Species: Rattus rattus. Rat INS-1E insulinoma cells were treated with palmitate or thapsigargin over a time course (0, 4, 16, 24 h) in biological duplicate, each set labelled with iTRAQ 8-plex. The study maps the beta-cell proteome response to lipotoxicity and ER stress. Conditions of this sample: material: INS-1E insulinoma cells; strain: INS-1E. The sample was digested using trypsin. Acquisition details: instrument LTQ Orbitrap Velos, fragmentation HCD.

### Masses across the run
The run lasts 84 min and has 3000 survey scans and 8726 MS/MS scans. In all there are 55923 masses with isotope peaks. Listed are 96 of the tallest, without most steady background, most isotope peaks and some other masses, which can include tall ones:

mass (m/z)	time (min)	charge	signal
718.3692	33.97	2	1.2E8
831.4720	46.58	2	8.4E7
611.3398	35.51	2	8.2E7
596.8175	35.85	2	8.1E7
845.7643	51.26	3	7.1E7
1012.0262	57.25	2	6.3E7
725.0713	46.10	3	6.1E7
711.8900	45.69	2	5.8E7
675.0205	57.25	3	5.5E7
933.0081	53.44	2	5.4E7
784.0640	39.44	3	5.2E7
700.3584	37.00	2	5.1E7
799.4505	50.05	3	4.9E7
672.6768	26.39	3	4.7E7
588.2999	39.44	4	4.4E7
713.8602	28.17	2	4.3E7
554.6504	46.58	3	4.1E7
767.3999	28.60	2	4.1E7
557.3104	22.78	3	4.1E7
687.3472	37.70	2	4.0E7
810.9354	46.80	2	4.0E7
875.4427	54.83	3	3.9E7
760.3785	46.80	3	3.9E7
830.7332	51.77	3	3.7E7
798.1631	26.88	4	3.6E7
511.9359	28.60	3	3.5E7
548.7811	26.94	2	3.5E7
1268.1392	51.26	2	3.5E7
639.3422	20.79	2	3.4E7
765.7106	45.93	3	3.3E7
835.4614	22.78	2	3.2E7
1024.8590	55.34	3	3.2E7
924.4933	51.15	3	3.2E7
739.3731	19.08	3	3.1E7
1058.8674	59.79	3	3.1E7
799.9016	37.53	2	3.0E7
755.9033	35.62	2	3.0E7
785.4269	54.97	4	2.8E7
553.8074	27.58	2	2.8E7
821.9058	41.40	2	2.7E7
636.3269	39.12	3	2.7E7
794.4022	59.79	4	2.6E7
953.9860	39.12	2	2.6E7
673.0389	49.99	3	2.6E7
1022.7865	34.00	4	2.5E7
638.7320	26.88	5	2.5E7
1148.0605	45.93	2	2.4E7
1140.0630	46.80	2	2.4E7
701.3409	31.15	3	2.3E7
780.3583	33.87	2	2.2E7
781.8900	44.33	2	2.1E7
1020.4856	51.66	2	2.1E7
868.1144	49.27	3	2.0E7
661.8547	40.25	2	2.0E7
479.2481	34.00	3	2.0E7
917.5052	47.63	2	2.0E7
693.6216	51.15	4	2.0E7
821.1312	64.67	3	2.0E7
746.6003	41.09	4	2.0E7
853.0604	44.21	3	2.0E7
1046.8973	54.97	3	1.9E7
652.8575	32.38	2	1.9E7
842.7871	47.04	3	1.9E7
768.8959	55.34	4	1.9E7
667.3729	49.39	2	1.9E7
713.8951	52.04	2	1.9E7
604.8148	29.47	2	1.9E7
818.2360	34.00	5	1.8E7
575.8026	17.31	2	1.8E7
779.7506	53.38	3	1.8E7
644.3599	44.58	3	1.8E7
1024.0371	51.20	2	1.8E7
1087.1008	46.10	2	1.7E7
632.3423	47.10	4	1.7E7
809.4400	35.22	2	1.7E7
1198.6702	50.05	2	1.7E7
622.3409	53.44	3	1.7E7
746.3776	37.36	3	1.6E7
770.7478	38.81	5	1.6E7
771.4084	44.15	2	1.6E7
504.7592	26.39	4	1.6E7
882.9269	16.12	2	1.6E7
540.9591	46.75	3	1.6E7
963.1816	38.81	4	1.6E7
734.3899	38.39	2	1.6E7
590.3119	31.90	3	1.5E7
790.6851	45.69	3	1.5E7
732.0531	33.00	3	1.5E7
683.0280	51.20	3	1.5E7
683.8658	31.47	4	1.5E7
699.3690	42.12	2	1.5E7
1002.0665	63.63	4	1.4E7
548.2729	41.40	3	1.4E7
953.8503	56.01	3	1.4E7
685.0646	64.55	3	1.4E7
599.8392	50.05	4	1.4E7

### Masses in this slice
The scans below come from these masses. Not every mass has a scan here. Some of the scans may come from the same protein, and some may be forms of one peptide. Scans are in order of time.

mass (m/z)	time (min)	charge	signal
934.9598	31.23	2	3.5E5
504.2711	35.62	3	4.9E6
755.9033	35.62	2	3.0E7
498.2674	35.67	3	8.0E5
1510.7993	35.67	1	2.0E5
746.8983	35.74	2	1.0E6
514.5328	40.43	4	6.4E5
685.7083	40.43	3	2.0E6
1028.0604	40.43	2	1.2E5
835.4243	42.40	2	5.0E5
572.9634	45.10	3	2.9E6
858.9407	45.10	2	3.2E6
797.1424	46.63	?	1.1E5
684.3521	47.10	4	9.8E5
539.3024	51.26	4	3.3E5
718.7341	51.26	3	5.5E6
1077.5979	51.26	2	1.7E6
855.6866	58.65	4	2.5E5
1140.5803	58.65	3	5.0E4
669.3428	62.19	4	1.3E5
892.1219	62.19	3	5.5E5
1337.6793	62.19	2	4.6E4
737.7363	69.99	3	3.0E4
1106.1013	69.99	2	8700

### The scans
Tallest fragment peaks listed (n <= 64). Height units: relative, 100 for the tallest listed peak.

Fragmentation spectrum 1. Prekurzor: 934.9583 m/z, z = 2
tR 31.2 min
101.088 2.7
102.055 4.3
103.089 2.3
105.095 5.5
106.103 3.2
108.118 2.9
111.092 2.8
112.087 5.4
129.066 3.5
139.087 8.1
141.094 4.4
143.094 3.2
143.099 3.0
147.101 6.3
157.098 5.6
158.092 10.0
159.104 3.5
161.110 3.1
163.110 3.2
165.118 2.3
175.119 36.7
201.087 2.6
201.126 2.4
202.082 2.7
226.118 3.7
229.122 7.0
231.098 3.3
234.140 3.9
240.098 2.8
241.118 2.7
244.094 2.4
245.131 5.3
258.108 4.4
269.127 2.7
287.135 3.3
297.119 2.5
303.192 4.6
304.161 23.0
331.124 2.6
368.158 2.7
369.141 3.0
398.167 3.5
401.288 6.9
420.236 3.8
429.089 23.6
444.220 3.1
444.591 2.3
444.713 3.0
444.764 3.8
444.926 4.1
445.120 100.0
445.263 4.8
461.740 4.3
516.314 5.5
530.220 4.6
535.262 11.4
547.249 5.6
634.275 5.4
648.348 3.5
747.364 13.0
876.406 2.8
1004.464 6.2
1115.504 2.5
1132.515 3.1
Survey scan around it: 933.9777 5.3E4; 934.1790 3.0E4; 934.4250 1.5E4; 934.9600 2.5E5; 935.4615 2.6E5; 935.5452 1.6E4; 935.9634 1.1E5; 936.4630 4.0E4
Fragment ions: no ion series assigned
Candidates, best first: none found

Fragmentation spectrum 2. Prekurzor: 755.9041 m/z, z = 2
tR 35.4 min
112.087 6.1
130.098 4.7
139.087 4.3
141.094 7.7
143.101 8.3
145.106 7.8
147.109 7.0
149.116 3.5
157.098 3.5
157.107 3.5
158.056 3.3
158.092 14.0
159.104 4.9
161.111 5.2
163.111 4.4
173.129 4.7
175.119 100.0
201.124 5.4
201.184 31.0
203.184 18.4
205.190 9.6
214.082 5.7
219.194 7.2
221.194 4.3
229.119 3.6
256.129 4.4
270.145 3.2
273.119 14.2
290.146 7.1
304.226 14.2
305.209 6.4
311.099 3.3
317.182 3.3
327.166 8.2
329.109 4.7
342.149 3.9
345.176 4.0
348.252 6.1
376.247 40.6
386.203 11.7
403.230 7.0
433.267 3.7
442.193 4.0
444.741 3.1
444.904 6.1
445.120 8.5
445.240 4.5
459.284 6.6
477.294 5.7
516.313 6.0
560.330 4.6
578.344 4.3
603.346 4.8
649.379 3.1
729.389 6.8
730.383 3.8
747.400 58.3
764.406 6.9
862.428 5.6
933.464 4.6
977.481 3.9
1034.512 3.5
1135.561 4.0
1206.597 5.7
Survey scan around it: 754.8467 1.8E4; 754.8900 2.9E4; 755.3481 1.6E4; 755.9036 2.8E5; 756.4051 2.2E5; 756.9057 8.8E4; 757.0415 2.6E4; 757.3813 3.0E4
Fragment ions:
y1: 175.12
y7: 747.40
b1: 376.25
y2-NH3: 273.12
y1-NH3: 158.09
y3-NH3: 386.20
y2: 290.15
y3: 403.23
b5: 764.41
y7-H2O: 729.39
b2-H2O: 459.28
intact tag: 305.21
a1: 348.25
imm. R-NH3: 112.09
y4: 516.31
b2: 477.29
y8: 862.43
int SI: 201.12
y5: 603.35
int SI-CO: 173.13
y9: 933.46
b3-H2O: 560.33
b3: 578.34
int GSSI: 345.18
y11: 1135.56
b8-H2O: 977.48
y7-H2O 13C: 730.38
int LD: 229.12
y10: 1034.51
y1-H2O: 157.11
b4: 649.38
Candidates, best first:
#1 [+304.2054]-ATTADGSSILDR [0.99]

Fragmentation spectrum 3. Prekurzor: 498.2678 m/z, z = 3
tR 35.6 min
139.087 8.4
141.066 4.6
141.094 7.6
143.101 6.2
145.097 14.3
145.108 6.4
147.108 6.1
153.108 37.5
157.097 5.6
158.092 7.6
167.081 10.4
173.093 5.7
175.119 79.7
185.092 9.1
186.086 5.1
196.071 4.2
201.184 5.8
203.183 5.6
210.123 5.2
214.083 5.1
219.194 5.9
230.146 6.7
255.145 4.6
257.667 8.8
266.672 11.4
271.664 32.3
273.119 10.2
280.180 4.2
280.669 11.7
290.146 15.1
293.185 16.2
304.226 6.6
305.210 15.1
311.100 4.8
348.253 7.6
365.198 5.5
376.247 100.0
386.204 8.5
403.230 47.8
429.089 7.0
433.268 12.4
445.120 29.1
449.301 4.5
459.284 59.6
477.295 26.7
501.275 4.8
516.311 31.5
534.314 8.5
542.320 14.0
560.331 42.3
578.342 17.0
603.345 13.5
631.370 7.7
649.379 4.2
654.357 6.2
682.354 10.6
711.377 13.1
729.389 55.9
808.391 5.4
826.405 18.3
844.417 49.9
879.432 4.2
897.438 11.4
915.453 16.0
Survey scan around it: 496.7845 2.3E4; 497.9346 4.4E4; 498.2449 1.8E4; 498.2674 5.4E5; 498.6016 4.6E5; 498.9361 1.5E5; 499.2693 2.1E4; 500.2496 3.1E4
Relative to scan 2, this peptide measures about 18.01 Da lighter. Shared peaks include that scan's b2, b3, b4, y1, y2, y3, y4 and y5. Shifted by that mass: scan 2's y7 to 729.39, y8 to 844.42, y9 to 915.45.
Fragment ions:
b1: 376.25
y1: 175.12
b2-H2O: 459.28
y7: 729.39
y8: 844.42
y3: 403.23
b3-H2O: 560.33
y4: 516.31
b2: 477.30
y8-H2O: 826.41
b3: 578.34
y9: 915.45
intact tag: 305.21
y2: 290.15
int TA-CO: 145.10
y5: 603.35
y7-H2O: 711.38
y9-H2O: 897.44
y2-NH3: 273.12
y3-NH3: 386.20
b4-H2O: 631.37
y1-NH3: 158.09
a1: 348.25
y6-H2O: 654.36
int TA: 173.09
y7(2+): 365.20
int GS[-18.0106]S: 214.08
a2: 449.30
b4: 649.38
int GS[-18.0106]S-H2O: 196.07
Candidates, best first:
#1 [+304.2054]-ATTADGS[-18.0106]SILDR [0.85]
#2 anything else [0.15]

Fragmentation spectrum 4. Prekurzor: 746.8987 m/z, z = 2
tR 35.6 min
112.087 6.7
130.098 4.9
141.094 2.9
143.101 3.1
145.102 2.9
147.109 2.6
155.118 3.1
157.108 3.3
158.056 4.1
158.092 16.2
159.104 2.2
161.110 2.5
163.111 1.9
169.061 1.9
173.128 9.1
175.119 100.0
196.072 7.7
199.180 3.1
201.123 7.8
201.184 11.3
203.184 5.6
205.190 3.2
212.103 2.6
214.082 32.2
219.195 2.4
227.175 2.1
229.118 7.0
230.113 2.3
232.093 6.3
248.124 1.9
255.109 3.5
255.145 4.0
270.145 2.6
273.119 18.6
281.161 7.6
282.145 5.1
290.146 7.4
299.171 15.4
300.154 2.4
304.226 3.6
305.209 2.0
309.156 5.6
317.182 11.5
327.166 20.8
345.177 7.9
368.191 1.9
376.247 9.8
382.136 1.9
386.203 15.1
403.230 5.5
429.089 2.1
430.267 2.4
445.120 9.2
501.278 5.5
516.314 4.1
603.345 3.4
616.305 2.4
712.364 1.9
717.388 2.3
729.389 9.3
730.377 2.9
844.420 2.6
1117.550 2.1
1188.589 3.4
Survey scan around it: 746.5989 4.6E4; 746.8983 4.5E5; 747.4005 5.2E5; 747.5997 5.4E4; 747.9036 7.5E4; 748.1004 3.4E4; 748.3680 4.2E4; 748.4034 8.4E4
The same neutral mass as scan 3, at another charge and at about the same time. Recurring here: that scan's b1, y1, y2, y3, y4, y5, y7 and y8.
Fragment ions:
y1: 175.12
int GS[-18.0106]S: 214.08
int GS[-18.0106]SI: 327.17
y2-NH3: 273.12
y1-NH3: 158.09
y3-NH3: 386.20
b1: 376.25
y7: 729.39
int SI-CO: 173.13
int SI: 201.12
int GS[-18.0106]S-H2O: 196.07
y2: 290.15
int LD: 229.12
imm. R-NH3: 112.09
y3: 403.23
y4: 516.31
y5: 603.35
y1-H2O: 157.11
int IL-CO: 199.18
int S[-18.0106]SI: 270.15
y8: 844.42
int IL: 227.18
y11: 1117.55
intact tag: 305.21
y7-NH3: 712.36
Candidates, best first:
#1 [+304.2054]-ATTADGS[-18.0106]SILDR [0.70]
#2 [+304.2054]-ATTADGSS[-18.0106]ILDR [0.10]
#3 [+304.2054]-ATTAD[-18.0106]GSSILDR [0.05]
#4 anything else [0.15]
The site of the modification is ambiguous.

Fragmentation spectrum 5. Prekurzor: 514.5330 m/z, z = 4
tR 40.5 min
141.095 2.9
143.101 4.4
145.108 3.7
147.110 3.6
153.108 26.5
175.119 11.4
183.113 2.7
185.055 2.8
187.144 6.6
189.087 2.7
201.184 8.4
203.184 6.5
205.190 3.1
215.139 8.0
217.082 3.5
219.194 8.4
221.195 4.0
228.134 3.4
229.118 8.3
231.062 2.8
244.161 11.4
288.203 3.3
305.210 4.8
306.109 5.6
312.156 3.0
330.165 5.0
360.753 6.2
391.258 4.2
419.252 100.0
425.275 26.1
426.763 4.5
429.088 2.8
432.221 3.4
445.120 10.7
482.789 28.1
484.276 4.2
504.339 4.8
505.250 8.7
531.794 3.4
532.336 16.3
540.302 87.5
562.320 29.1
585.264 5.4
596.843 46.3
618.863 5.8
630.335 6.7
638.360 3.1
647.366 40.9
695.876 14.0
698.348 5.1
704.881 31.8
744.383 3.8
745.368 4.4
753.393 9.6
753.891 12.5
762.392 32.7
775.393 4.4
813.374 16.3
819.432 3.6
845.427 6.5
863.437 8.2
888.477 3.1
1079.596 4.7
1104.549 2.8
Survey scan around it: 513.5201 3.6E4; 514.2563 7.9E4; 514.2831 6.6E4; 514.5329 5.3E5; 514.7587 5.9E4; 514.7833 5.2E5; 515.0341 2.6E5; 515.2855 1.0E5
Fragment ions:
b1: 419.25
y6(2+): 540.30
y7(2+): 596.84
b3: 647.37
b4: 762.39
y9(2+): 704.88
y5(2+): 482.79
y4(2+): 425.28
b2: 532.34
y9-H2O(2+): 695.88
y10-H2O(2+) 13C: 753.89
y1: 175.12
y10-H2O(2+): 753.39
int LD: 229.12
b5: 863.44
int TI: 215.14
b3-NH3: 630.34
int TI-CO: 187.14
b5-H2O: 845.43
y3(2+): 360.75
int DTI: 330.17
a2: 504.34
intact tag: 305.21
y6: 1079.60
b4-NH3: 745.37
a1: 391.26
b4-H2O: 744.38
int DT: 217.08
y6-NH3(2+): 531.79
y2: 288.20
y8-H2O(2+): 638.36
int DTI-H2O: 312.16
int DD: 231.06
int DT-CO: 189.09
Candidates, best first:
#1 [+304.2054]-NLDDTIDDEK[+304.2054]LR [0.99]

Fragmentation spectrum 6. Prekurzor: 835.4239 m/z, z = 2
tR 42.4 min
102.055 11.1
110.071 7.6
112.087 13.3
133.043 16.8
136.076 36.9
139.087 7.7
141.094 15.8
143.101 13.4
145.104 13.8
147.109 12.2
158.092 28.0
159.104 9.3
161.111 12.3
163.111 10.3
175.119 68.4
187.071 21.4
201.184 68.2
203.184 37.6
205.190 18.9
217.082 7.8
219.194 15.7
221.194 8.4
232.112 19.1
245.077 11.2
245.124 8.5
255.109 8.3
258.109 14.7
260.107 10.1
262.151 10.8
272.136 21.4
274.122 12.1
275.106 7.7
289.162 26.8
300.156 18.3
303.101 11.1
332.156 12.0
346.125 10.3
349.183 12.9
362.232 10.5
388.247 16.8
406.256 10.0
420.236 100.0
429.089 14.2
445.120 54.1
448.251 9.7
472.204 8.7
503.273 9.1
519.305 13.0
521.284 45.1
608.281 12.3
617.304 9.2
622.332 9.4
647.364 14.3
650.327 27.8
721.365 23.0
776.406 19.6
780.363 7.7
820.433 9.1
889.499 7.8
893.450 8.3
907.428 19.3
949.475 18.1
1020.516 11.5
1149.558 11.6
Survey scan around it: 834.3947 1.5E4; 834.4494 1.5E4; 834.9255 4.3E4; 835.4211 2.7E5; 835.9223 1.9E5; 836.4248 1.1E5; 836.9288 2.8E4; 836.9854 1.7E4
Fragment ions:
y1: 175.12
b2: 521.28
y1-NH3: 158.09
b3: 650.33
y6: 721.37
y8: 907.43
int EIG: 300.16
b6: 949.48
imm. C(cam): 133.04
imm. R-NH3: 112.09
y3: 349.18
y5: 608.28
y3-NH3: 332.16
y10: 1149.56
y9: 1020.52
imm. E: 102.06
y2: 262.15
b1: 406.26
y4: 448.25
a3: 622.33
b2-H2O: 503.27
b5: 820.43
y2-NH3: 245.12
Candidates, best first:
#1 [+304.2054]-TDEIGEIC[+57.0215]VSSR [0.99]

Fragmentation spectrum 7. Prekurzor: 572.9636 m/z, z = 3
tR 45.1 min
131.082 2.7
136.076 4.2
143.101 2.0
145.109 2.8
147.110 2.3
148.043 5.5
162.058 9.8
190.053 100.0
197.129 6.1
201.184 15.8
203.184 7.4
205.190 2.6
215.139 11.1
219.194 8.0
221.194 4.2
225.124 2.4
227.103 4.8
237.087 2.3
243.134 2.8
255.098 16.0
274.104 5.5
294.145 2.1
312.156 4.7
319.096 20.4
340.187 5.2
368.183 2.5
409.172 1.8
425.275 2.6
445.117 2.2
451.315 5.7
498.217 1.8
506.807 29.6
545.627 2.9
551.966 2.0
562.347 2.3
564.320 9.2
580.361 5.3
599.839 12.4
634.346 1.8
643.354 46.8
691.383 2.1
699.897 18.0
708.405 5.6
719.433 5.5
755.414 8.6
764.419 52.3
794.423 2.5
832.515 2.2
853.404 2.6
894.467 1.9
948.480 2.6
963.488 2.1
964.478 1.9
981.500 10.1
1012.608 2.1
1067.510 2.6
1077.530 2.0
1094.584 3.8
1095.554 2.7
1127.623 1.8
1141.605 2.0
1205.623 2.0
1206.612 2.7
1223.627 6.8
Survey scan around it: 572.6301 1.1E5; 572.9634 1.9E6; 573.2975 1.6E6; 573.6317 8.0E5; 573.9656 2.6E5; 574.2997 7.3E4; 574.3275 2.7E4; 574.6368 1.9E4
Fragment ions:
b1: 190.05
y10(2+): 764.42
y8(2+): 643.35
y5(2+): 506.81
b2: 319.10
y9(2+): 699.90
b2-CH4SO: 255.10
y7(2+): 599.84
int EL-CO: 215.14
a1: 162.06
y6(2+): 564.32
y10-H2O(2+): 755.41
y1: 451.32
int SAD: 274.10
y3-NH3: 719.43
y2: 580.36
imm. Y: 136.08
int EL: 243.13
y4(2+): 425.28
b3-CH4SO: 368.18
int EL-H2O: 225.12
y2-H2O: 562.35
y4-NH3: 832.52
y9-NH3(2+): 691.38
y5: 1012.61
y8-H2O(2+): 634.35
Candidates, best first:
#1 [+42.0106]-M[+15.9949]ELSADYLREK[+304.2054] [0.99]

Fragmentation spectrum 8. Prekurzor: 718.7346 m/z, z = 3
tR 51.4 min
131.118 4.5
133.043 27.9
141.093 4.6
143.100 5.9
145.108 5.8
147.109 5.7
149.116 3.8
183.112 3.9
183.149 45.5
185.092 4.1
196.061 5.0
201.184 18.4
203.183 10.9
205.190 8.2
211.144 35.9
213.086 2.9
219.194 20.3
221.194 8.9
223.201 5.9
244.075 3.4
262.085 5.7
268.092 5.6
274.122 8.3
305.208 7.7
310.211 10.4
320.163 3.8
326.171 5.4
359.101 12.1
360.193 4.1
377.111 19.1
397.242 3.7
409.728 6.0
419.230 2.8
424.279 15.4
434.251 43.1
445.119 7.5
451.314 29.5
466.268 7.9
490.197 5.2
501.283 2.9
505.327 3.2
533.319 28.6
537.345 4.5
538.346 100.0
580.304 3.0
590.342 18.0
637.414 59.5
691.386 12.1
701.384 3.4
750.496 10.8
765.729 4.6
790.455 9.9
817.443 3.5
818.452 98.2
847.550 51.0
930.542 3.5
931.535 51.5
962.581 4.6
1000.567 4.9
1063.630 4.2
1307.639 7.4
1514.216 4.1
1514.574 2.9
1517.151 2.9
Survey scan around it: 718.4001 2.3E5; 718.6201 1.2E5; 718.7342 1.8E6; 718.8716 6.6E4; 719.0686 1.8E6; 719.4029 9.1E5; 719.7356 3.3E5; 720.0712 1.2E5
Fragment ions:
y2: 538.35
b5: 818.45
y3: 637.41
b6: 931.54
y5: 847.55
int PL-CO: 183.15
b1: 434.25
int PL: 211.14
y1: 451.31
b2: 533.32
imm. C(cam): 133.04
int C[+57.0215]TD: 377.11
b3: 590.34
y5(2+): 424.28
int C[+57.0215]TD-H2O: 359.10
y4: 750.50
int PLV: 310.21
a5: 790.46
int LC[+57.0215]: 274.12
intact tag: 305.21
b9: 1307.64
int C[+57.0215]T: 262.09
int DPL: 326.17
int LC[+57.0215]TD: 490.20
y6: 962.58
y7: 1063.63
int DP-CO: 185.09
int PLVS: 397.24
int C[+57.0215]T-H2O: 244.08
a2: 505.33
int DP: 213.09
Candidates, best first:
#1 [+304.2054]-EVGEVLC[+57.0215]TDPLVSK[+304.2054] [0.99]

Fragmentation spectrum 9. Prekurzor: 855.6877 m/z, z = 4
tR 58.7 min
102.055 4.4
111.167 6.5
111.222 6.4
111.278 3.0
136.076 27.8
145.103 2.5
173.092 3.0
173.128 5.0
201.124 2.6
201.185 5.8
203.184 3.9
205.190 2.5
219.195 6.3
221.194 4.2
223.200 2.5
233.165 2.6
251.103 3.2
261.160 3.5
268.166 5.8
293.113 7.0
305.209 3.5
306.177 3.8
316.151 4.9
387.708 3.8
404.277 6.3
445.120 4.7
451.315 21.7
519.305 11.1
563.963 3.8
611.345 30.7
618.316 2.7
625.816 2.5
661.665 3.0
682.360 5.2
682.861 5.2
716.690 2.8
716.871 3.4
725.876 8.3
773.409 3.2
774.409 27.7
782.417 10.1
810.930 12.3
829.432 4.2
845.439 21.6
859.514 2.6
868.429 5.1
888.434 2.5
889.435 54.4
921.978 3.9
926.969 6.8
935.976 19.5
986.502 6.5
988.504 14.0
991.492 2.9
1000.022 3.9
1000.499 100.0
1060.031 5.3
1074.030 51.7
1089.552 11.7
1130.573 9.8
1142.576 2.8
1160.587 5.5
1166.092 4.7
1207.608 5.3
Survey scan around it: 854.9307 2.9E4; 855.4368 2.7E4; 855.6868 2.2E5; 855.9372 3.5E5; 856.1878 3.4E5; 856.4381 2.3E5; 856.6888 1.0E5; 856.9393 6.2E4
Fragment ions:
b15(2+): 1000.50
y4: 889.44
b16(2+): 1074.03
y2: 611.35
imm. Y: 136.08
y3: 774.41
y1: 451.32
b13-H2O(2+): 845.44
b14(2+): 935.98
y5: 988.50
b12(2+): 810.93
y6: 1089.55
b2: 519.31
b11(2+): 782.42
b17(2+): 1130.57
b10(2+): 725.88
int YE: 293.11
b14-H2O(2+): 926.97
b1: 404.28
y7: 1160.59
b19-H2O(2+): 1207.61
b9(2+) 13C: 682.86
b9(2+): 682.36
b5: 868.43
int LS-CO: 173.13
int TVD: 316.15
b18(2+): 1166.09
imm. E: 102.06
y2(2+): 306.18
y3(2+): 387.71
int FL: 261.16
intact tag: 305.21
b10-H2O(2+): 716.87
b11-H2O(2+): 773.41
int SY: 251.10
int AT: 173.09
b15-H2O(2+): 991.49
y7-H2O: 1142.58
int LS: 201.12
int FL-CO: 233.17
b8(2+): 625.82
Candidates, best first:
#1 [+304.2054]-VDAYDRPELSLGSYEFLATVDYC[+57.0215]K[+304.2054] [0.99]

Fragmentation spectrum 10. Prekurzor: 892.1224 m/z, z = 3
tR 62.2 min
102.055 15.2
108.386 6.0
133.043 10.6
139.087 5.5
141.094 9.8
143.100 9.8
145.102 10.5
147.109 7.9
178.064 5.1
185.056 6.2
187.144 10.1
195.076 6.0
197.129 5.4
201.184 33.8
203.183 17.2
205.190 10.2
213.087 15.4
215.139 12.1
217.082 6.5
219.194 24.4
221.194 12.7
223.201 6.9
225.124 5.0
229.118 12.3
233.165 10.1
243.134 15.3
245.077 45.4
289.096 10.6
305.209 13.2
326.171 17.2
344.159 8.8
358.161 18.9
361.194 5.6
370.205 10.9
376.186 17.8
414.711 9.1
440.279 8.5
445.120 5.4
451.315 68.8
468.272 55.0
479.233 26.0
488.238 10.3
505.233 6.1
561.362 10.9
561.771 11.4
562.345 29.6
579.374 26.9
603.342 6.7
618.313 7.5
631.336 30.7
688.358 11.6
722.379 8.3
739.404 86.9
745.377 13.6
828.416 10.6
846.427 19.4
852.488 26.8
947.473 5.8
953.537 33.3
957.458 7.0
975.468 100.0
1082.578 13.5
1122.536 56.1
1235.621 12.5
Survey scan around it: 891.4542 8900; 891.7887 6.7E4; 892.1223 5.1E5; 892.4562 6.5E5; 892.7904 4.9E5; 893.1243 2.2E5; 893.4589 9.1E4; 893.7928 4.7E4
Fragment ions:
b6: 975.47
y3: 739.40
y1: 451.32
b7: 1122.54
b1: 468.27
int DE: 245.08
y5: 953.54
b2: 631.34
y2-NH3: 562.35
y2: 579.37
y4: 852.49
b5: 846.43
int IDE: 358.16
int FID: 376.19
int EL: 243.13
imm. E: 102.06
b4: 745.38
y6: 1082.58
intact tag: 305.21
b8: 1235.62
int ID: 229.12
int TL: 215.14
b3: 688.36
y2-H2O: 561.36
y3(2+): 370.21
b5-H2O: 828.42
imm. C(cam): 133.04
int C[+57.0215]Q: 289.10
int TL-CO: 187.14
a1: 440.28
y3-NH3: 722.38
b6-H2O: 957.46
a2: 603.34
int DE-CO: 217.08
int EFID: 505.23
a6: 947.47
int TL-H2O: 197.13
int EL-H2O: 225.12
Candidates, best first:
#1 [+304.2054]-YYGGTEFIDELETLC[+57.0215]QK[+304.2054] [0.99]

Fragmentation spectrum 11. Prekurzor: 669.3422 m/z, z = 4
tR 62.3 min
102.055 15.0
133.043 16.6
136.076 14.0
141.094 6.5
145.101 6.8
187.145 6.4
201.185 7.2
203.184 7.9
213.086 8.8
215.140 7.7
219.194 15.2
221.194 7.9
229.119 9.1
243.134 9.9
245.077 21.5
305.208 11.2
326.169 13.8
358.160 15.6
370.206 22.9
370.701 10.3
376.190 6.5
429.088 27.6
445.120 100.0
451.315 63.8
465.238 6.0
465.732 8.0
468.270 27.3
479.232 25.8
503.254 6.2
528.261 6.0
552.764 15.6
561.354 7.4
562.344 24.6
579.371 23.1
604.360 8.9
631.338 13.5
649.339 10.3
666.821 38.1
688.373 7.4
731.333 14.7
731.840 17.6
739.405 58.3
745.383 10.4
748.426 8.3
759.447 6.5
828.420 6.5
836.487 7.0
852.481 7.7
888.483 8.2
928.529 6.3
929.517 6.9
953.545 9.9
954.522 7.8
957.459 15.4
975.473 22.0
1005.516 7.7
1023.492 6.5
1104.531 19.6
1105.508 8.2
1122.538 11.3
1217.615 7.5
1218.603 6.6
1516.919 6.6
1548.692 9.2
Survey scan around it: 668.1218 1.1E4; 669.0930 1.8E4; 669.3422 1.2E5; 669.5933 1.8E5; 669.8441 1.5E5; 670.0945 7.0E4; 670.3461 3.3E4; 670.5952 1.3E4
The same neutral mass as scan 10, at another charge and at about the same time. Shared peaks include that scan's b6, b7, y1, y2, y3, y3(2+), y4 and y5.
Fragment ions:
y1: 451.32
y3: 739.41
b1: 468.27
y2-NH3: 562.34
y2: 579.37
y3(2+): 370.21
b6: 975.47
b7-H2O: 1104.53
imm. C(cam): 133.04
int IDE: 358.16
b6-H2O: 957.46
imm. E: 102.06
imm. Y: 136.08
b2: 631.34
b7: 1122.54
intact tag: 305.21
b4: 745.38
y3(2+) 13C: 370.70
y5: 953.55
y4: 852.48
b8-H2O: 1217.62
b3: 688.37
b8-H2O 13C: 1218.60
b5-H2O: 828.42
int FID: 376.19
Candidates, best first:
#1 [+304.2054]-YYGGTEFIDELETLC[+57.0215]QK[+304.2054] [0.99]

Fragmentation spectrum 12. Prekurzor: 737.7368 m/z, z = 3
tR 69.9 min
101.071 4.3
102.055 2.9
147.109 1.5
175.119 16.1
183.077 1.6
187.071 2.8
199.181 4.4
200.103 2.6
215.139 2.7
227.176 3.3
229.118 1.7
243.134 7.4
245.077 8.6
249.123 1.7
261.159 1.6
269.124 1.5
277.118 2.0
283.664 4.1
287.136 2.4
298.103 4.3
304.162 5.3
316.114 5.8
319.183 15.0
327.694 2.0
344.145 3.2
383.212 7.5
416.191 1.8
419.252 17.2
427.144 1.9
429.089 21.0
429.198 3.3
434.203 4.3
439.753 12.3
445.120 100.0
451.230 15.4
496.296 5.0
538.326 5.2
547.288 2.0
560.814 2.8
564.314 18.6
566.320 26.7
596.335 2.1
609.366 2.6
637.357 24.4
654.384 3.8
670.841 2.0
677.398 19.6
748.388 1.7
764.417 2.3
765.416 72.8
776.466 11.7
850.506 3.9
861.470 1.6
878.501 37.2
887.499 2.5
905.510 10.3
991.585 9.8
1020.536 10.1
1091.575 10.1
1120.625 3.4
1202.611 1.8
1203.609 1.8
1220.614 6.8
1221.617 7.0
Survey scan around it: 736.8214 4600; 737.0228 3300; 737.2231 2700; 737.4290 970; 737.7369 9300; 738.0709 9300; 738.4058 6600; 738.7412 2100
Fragment ions:
b4: 765.42
b5: 878.50
b2: 566.32
b3: 637.36
y5: 677.40
y4: 564.31
b1: 419.25
y1: 175.12
y3: 451.23
y6: 776.47
y7: 905.51
y8: 1020.54
y9: 1091.58
b6: 991.59
int DE: 245.08
int IE: 243.13
y10 13C: 1221.62
y10: 1220.61
int EAD: 316.11
y2: 304.16
a2: 538.33
int II-CO: 199.18
imm. Q: 101.07
int EAD-H2O: 298.10
y3-NH3: 434.20
a5: 850.51
b7: 1120.63
int II: 227.18
int IEAD: 429.20
int DEV: 344.15
imm. E: 102.06
int AD: 187.07
int IE-CO: 215.14
int AQ: 200.10
a3: 609.37
y7-H2O: 887.50
y2-NH3: 287.14
y4-NH3: 547.29
int FE: 277.12
y10-H2O 13C: 1203.61
y10-H2O: 1202.61
int FE-CO: 249.12
b4-NH3: 748.39
int EV: 229.12
int LF: 261.16
b5-NH3: 861.47
Candidates, best first:
#1 [+304.2054]-NFAQIIEADEVLLFER [0.99]

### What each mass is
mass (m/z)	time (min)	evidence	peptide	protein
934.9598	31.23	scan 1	unknown	-
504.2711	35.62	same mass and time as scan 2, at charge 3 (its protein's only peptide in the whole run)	[+304.2054]-ATTADGSSILDR	Cops4 (rests on one peptide)
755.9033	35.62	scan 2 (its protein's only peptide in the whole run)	[+304.2054]-ATTADGSSILDR	Cops4 (rests on one peptide)
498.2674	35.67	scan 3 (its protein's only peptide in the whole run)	[+304.2054]-ATTADGS[-18.0106]SILDR	Cops4 (rests on one peptide)
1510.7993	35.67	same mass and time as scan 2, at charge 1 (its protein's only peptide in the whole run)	[+304.2054]-ATTADGSSILDR	Cops4 (rests on one peptide)
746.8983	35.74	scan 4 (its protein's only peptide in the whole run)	[+304.2054]-ATTADGS[-18.0106]SILDR (site uncertain)	Cops4 (rests on one peptide)
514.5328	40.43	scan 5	[+304.2054]-NLDDTIDDEK[+304.2054]LR	a variant or close relative of Pabpc1
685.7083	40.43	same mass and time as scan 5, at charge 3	[+304.2054]-NLDDTIDDEK[+304.2054]LR	a variant or close relative of Pabpc1
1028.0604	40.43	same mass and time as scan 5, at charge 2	[+304.2054]-NLDDTIDDEK[+304.2054]LR	a variant or close relative of Pabpc1
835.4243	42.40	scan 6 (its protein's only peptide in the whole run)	[+304.2054]-TDEIGEIC[+57.0215]VSSR	Dip2b (rests on one peptide)
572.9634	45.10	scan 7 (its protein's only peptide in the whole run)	[+42.0106]-M[+15.9949]ELSADYLREK[+304.2054]	Bola2 (rests on one peptide)
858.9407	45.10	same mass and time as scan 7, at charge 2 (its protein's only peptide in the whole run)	[+42.0106]-M[+15.9949]ELSADYLREK[+304.2054]	Bola2 (rests on one peptide)
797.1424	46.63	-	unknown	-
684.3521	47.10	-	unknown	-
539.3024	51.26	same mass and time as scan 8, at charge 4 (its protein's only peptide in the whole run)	[+304.2054]-EVGEVLC[+57.0215]TDPLVSK[+304.2054]	Aldh5a1 (rests on one peptide)
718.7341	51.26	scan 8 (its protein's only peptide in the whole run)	[+304.2054]-EVGEVLC[+57.0215]TDPLVSK[+304.2054]	Aldh5a1 (rests on one peptide)
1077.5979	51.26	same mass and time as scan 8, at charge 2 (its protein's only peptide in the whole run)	[+304.2054]-EVGEVLC[+57.0215]TDPLVSK[+304.2054]	Aldh5a1 (rests on one peptide)
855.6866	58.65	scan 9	[+304.2054]-VDAYDRPELSLGSYEFLATVDYC[+57.0215]K[+304.2054]	Sec24c
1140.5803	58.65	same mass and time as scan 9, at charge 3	[+304.2054]-VDAYDRPELSLGSYEFLATVDYC[+57.0215]K[+304.2054]	Sec24c
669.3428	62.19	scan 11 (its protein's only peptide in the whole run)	[+304.2054]-YYGGTEFIDELETLC[+57.0215]QK[+304.2054]	Shmt1 (rests on one peptide)
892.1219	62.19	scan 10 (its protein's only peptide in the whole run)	[+304.2054]-YYGGTEFIDELETLC[+57.0215]QK[+304.2054]	Shmt1 (rests on one peptide)
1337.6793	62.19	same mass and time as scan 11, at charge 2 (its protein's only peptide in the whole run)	[+304.2054]-YYGGTEFIDELETLC[+57.0215]QK[+304.2054]	Shmt1 (rests on one peptide)
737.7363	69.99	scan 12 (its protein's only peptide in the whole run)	[+304.2054]-NFAQIIEADEVLLFER	Rraga (rests on one peptide)
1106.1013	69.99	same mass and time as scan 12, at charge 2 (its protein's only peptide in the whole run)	[+304.2054]-NFAQIIEADEVLLFER	Rraga (rests on one peptide)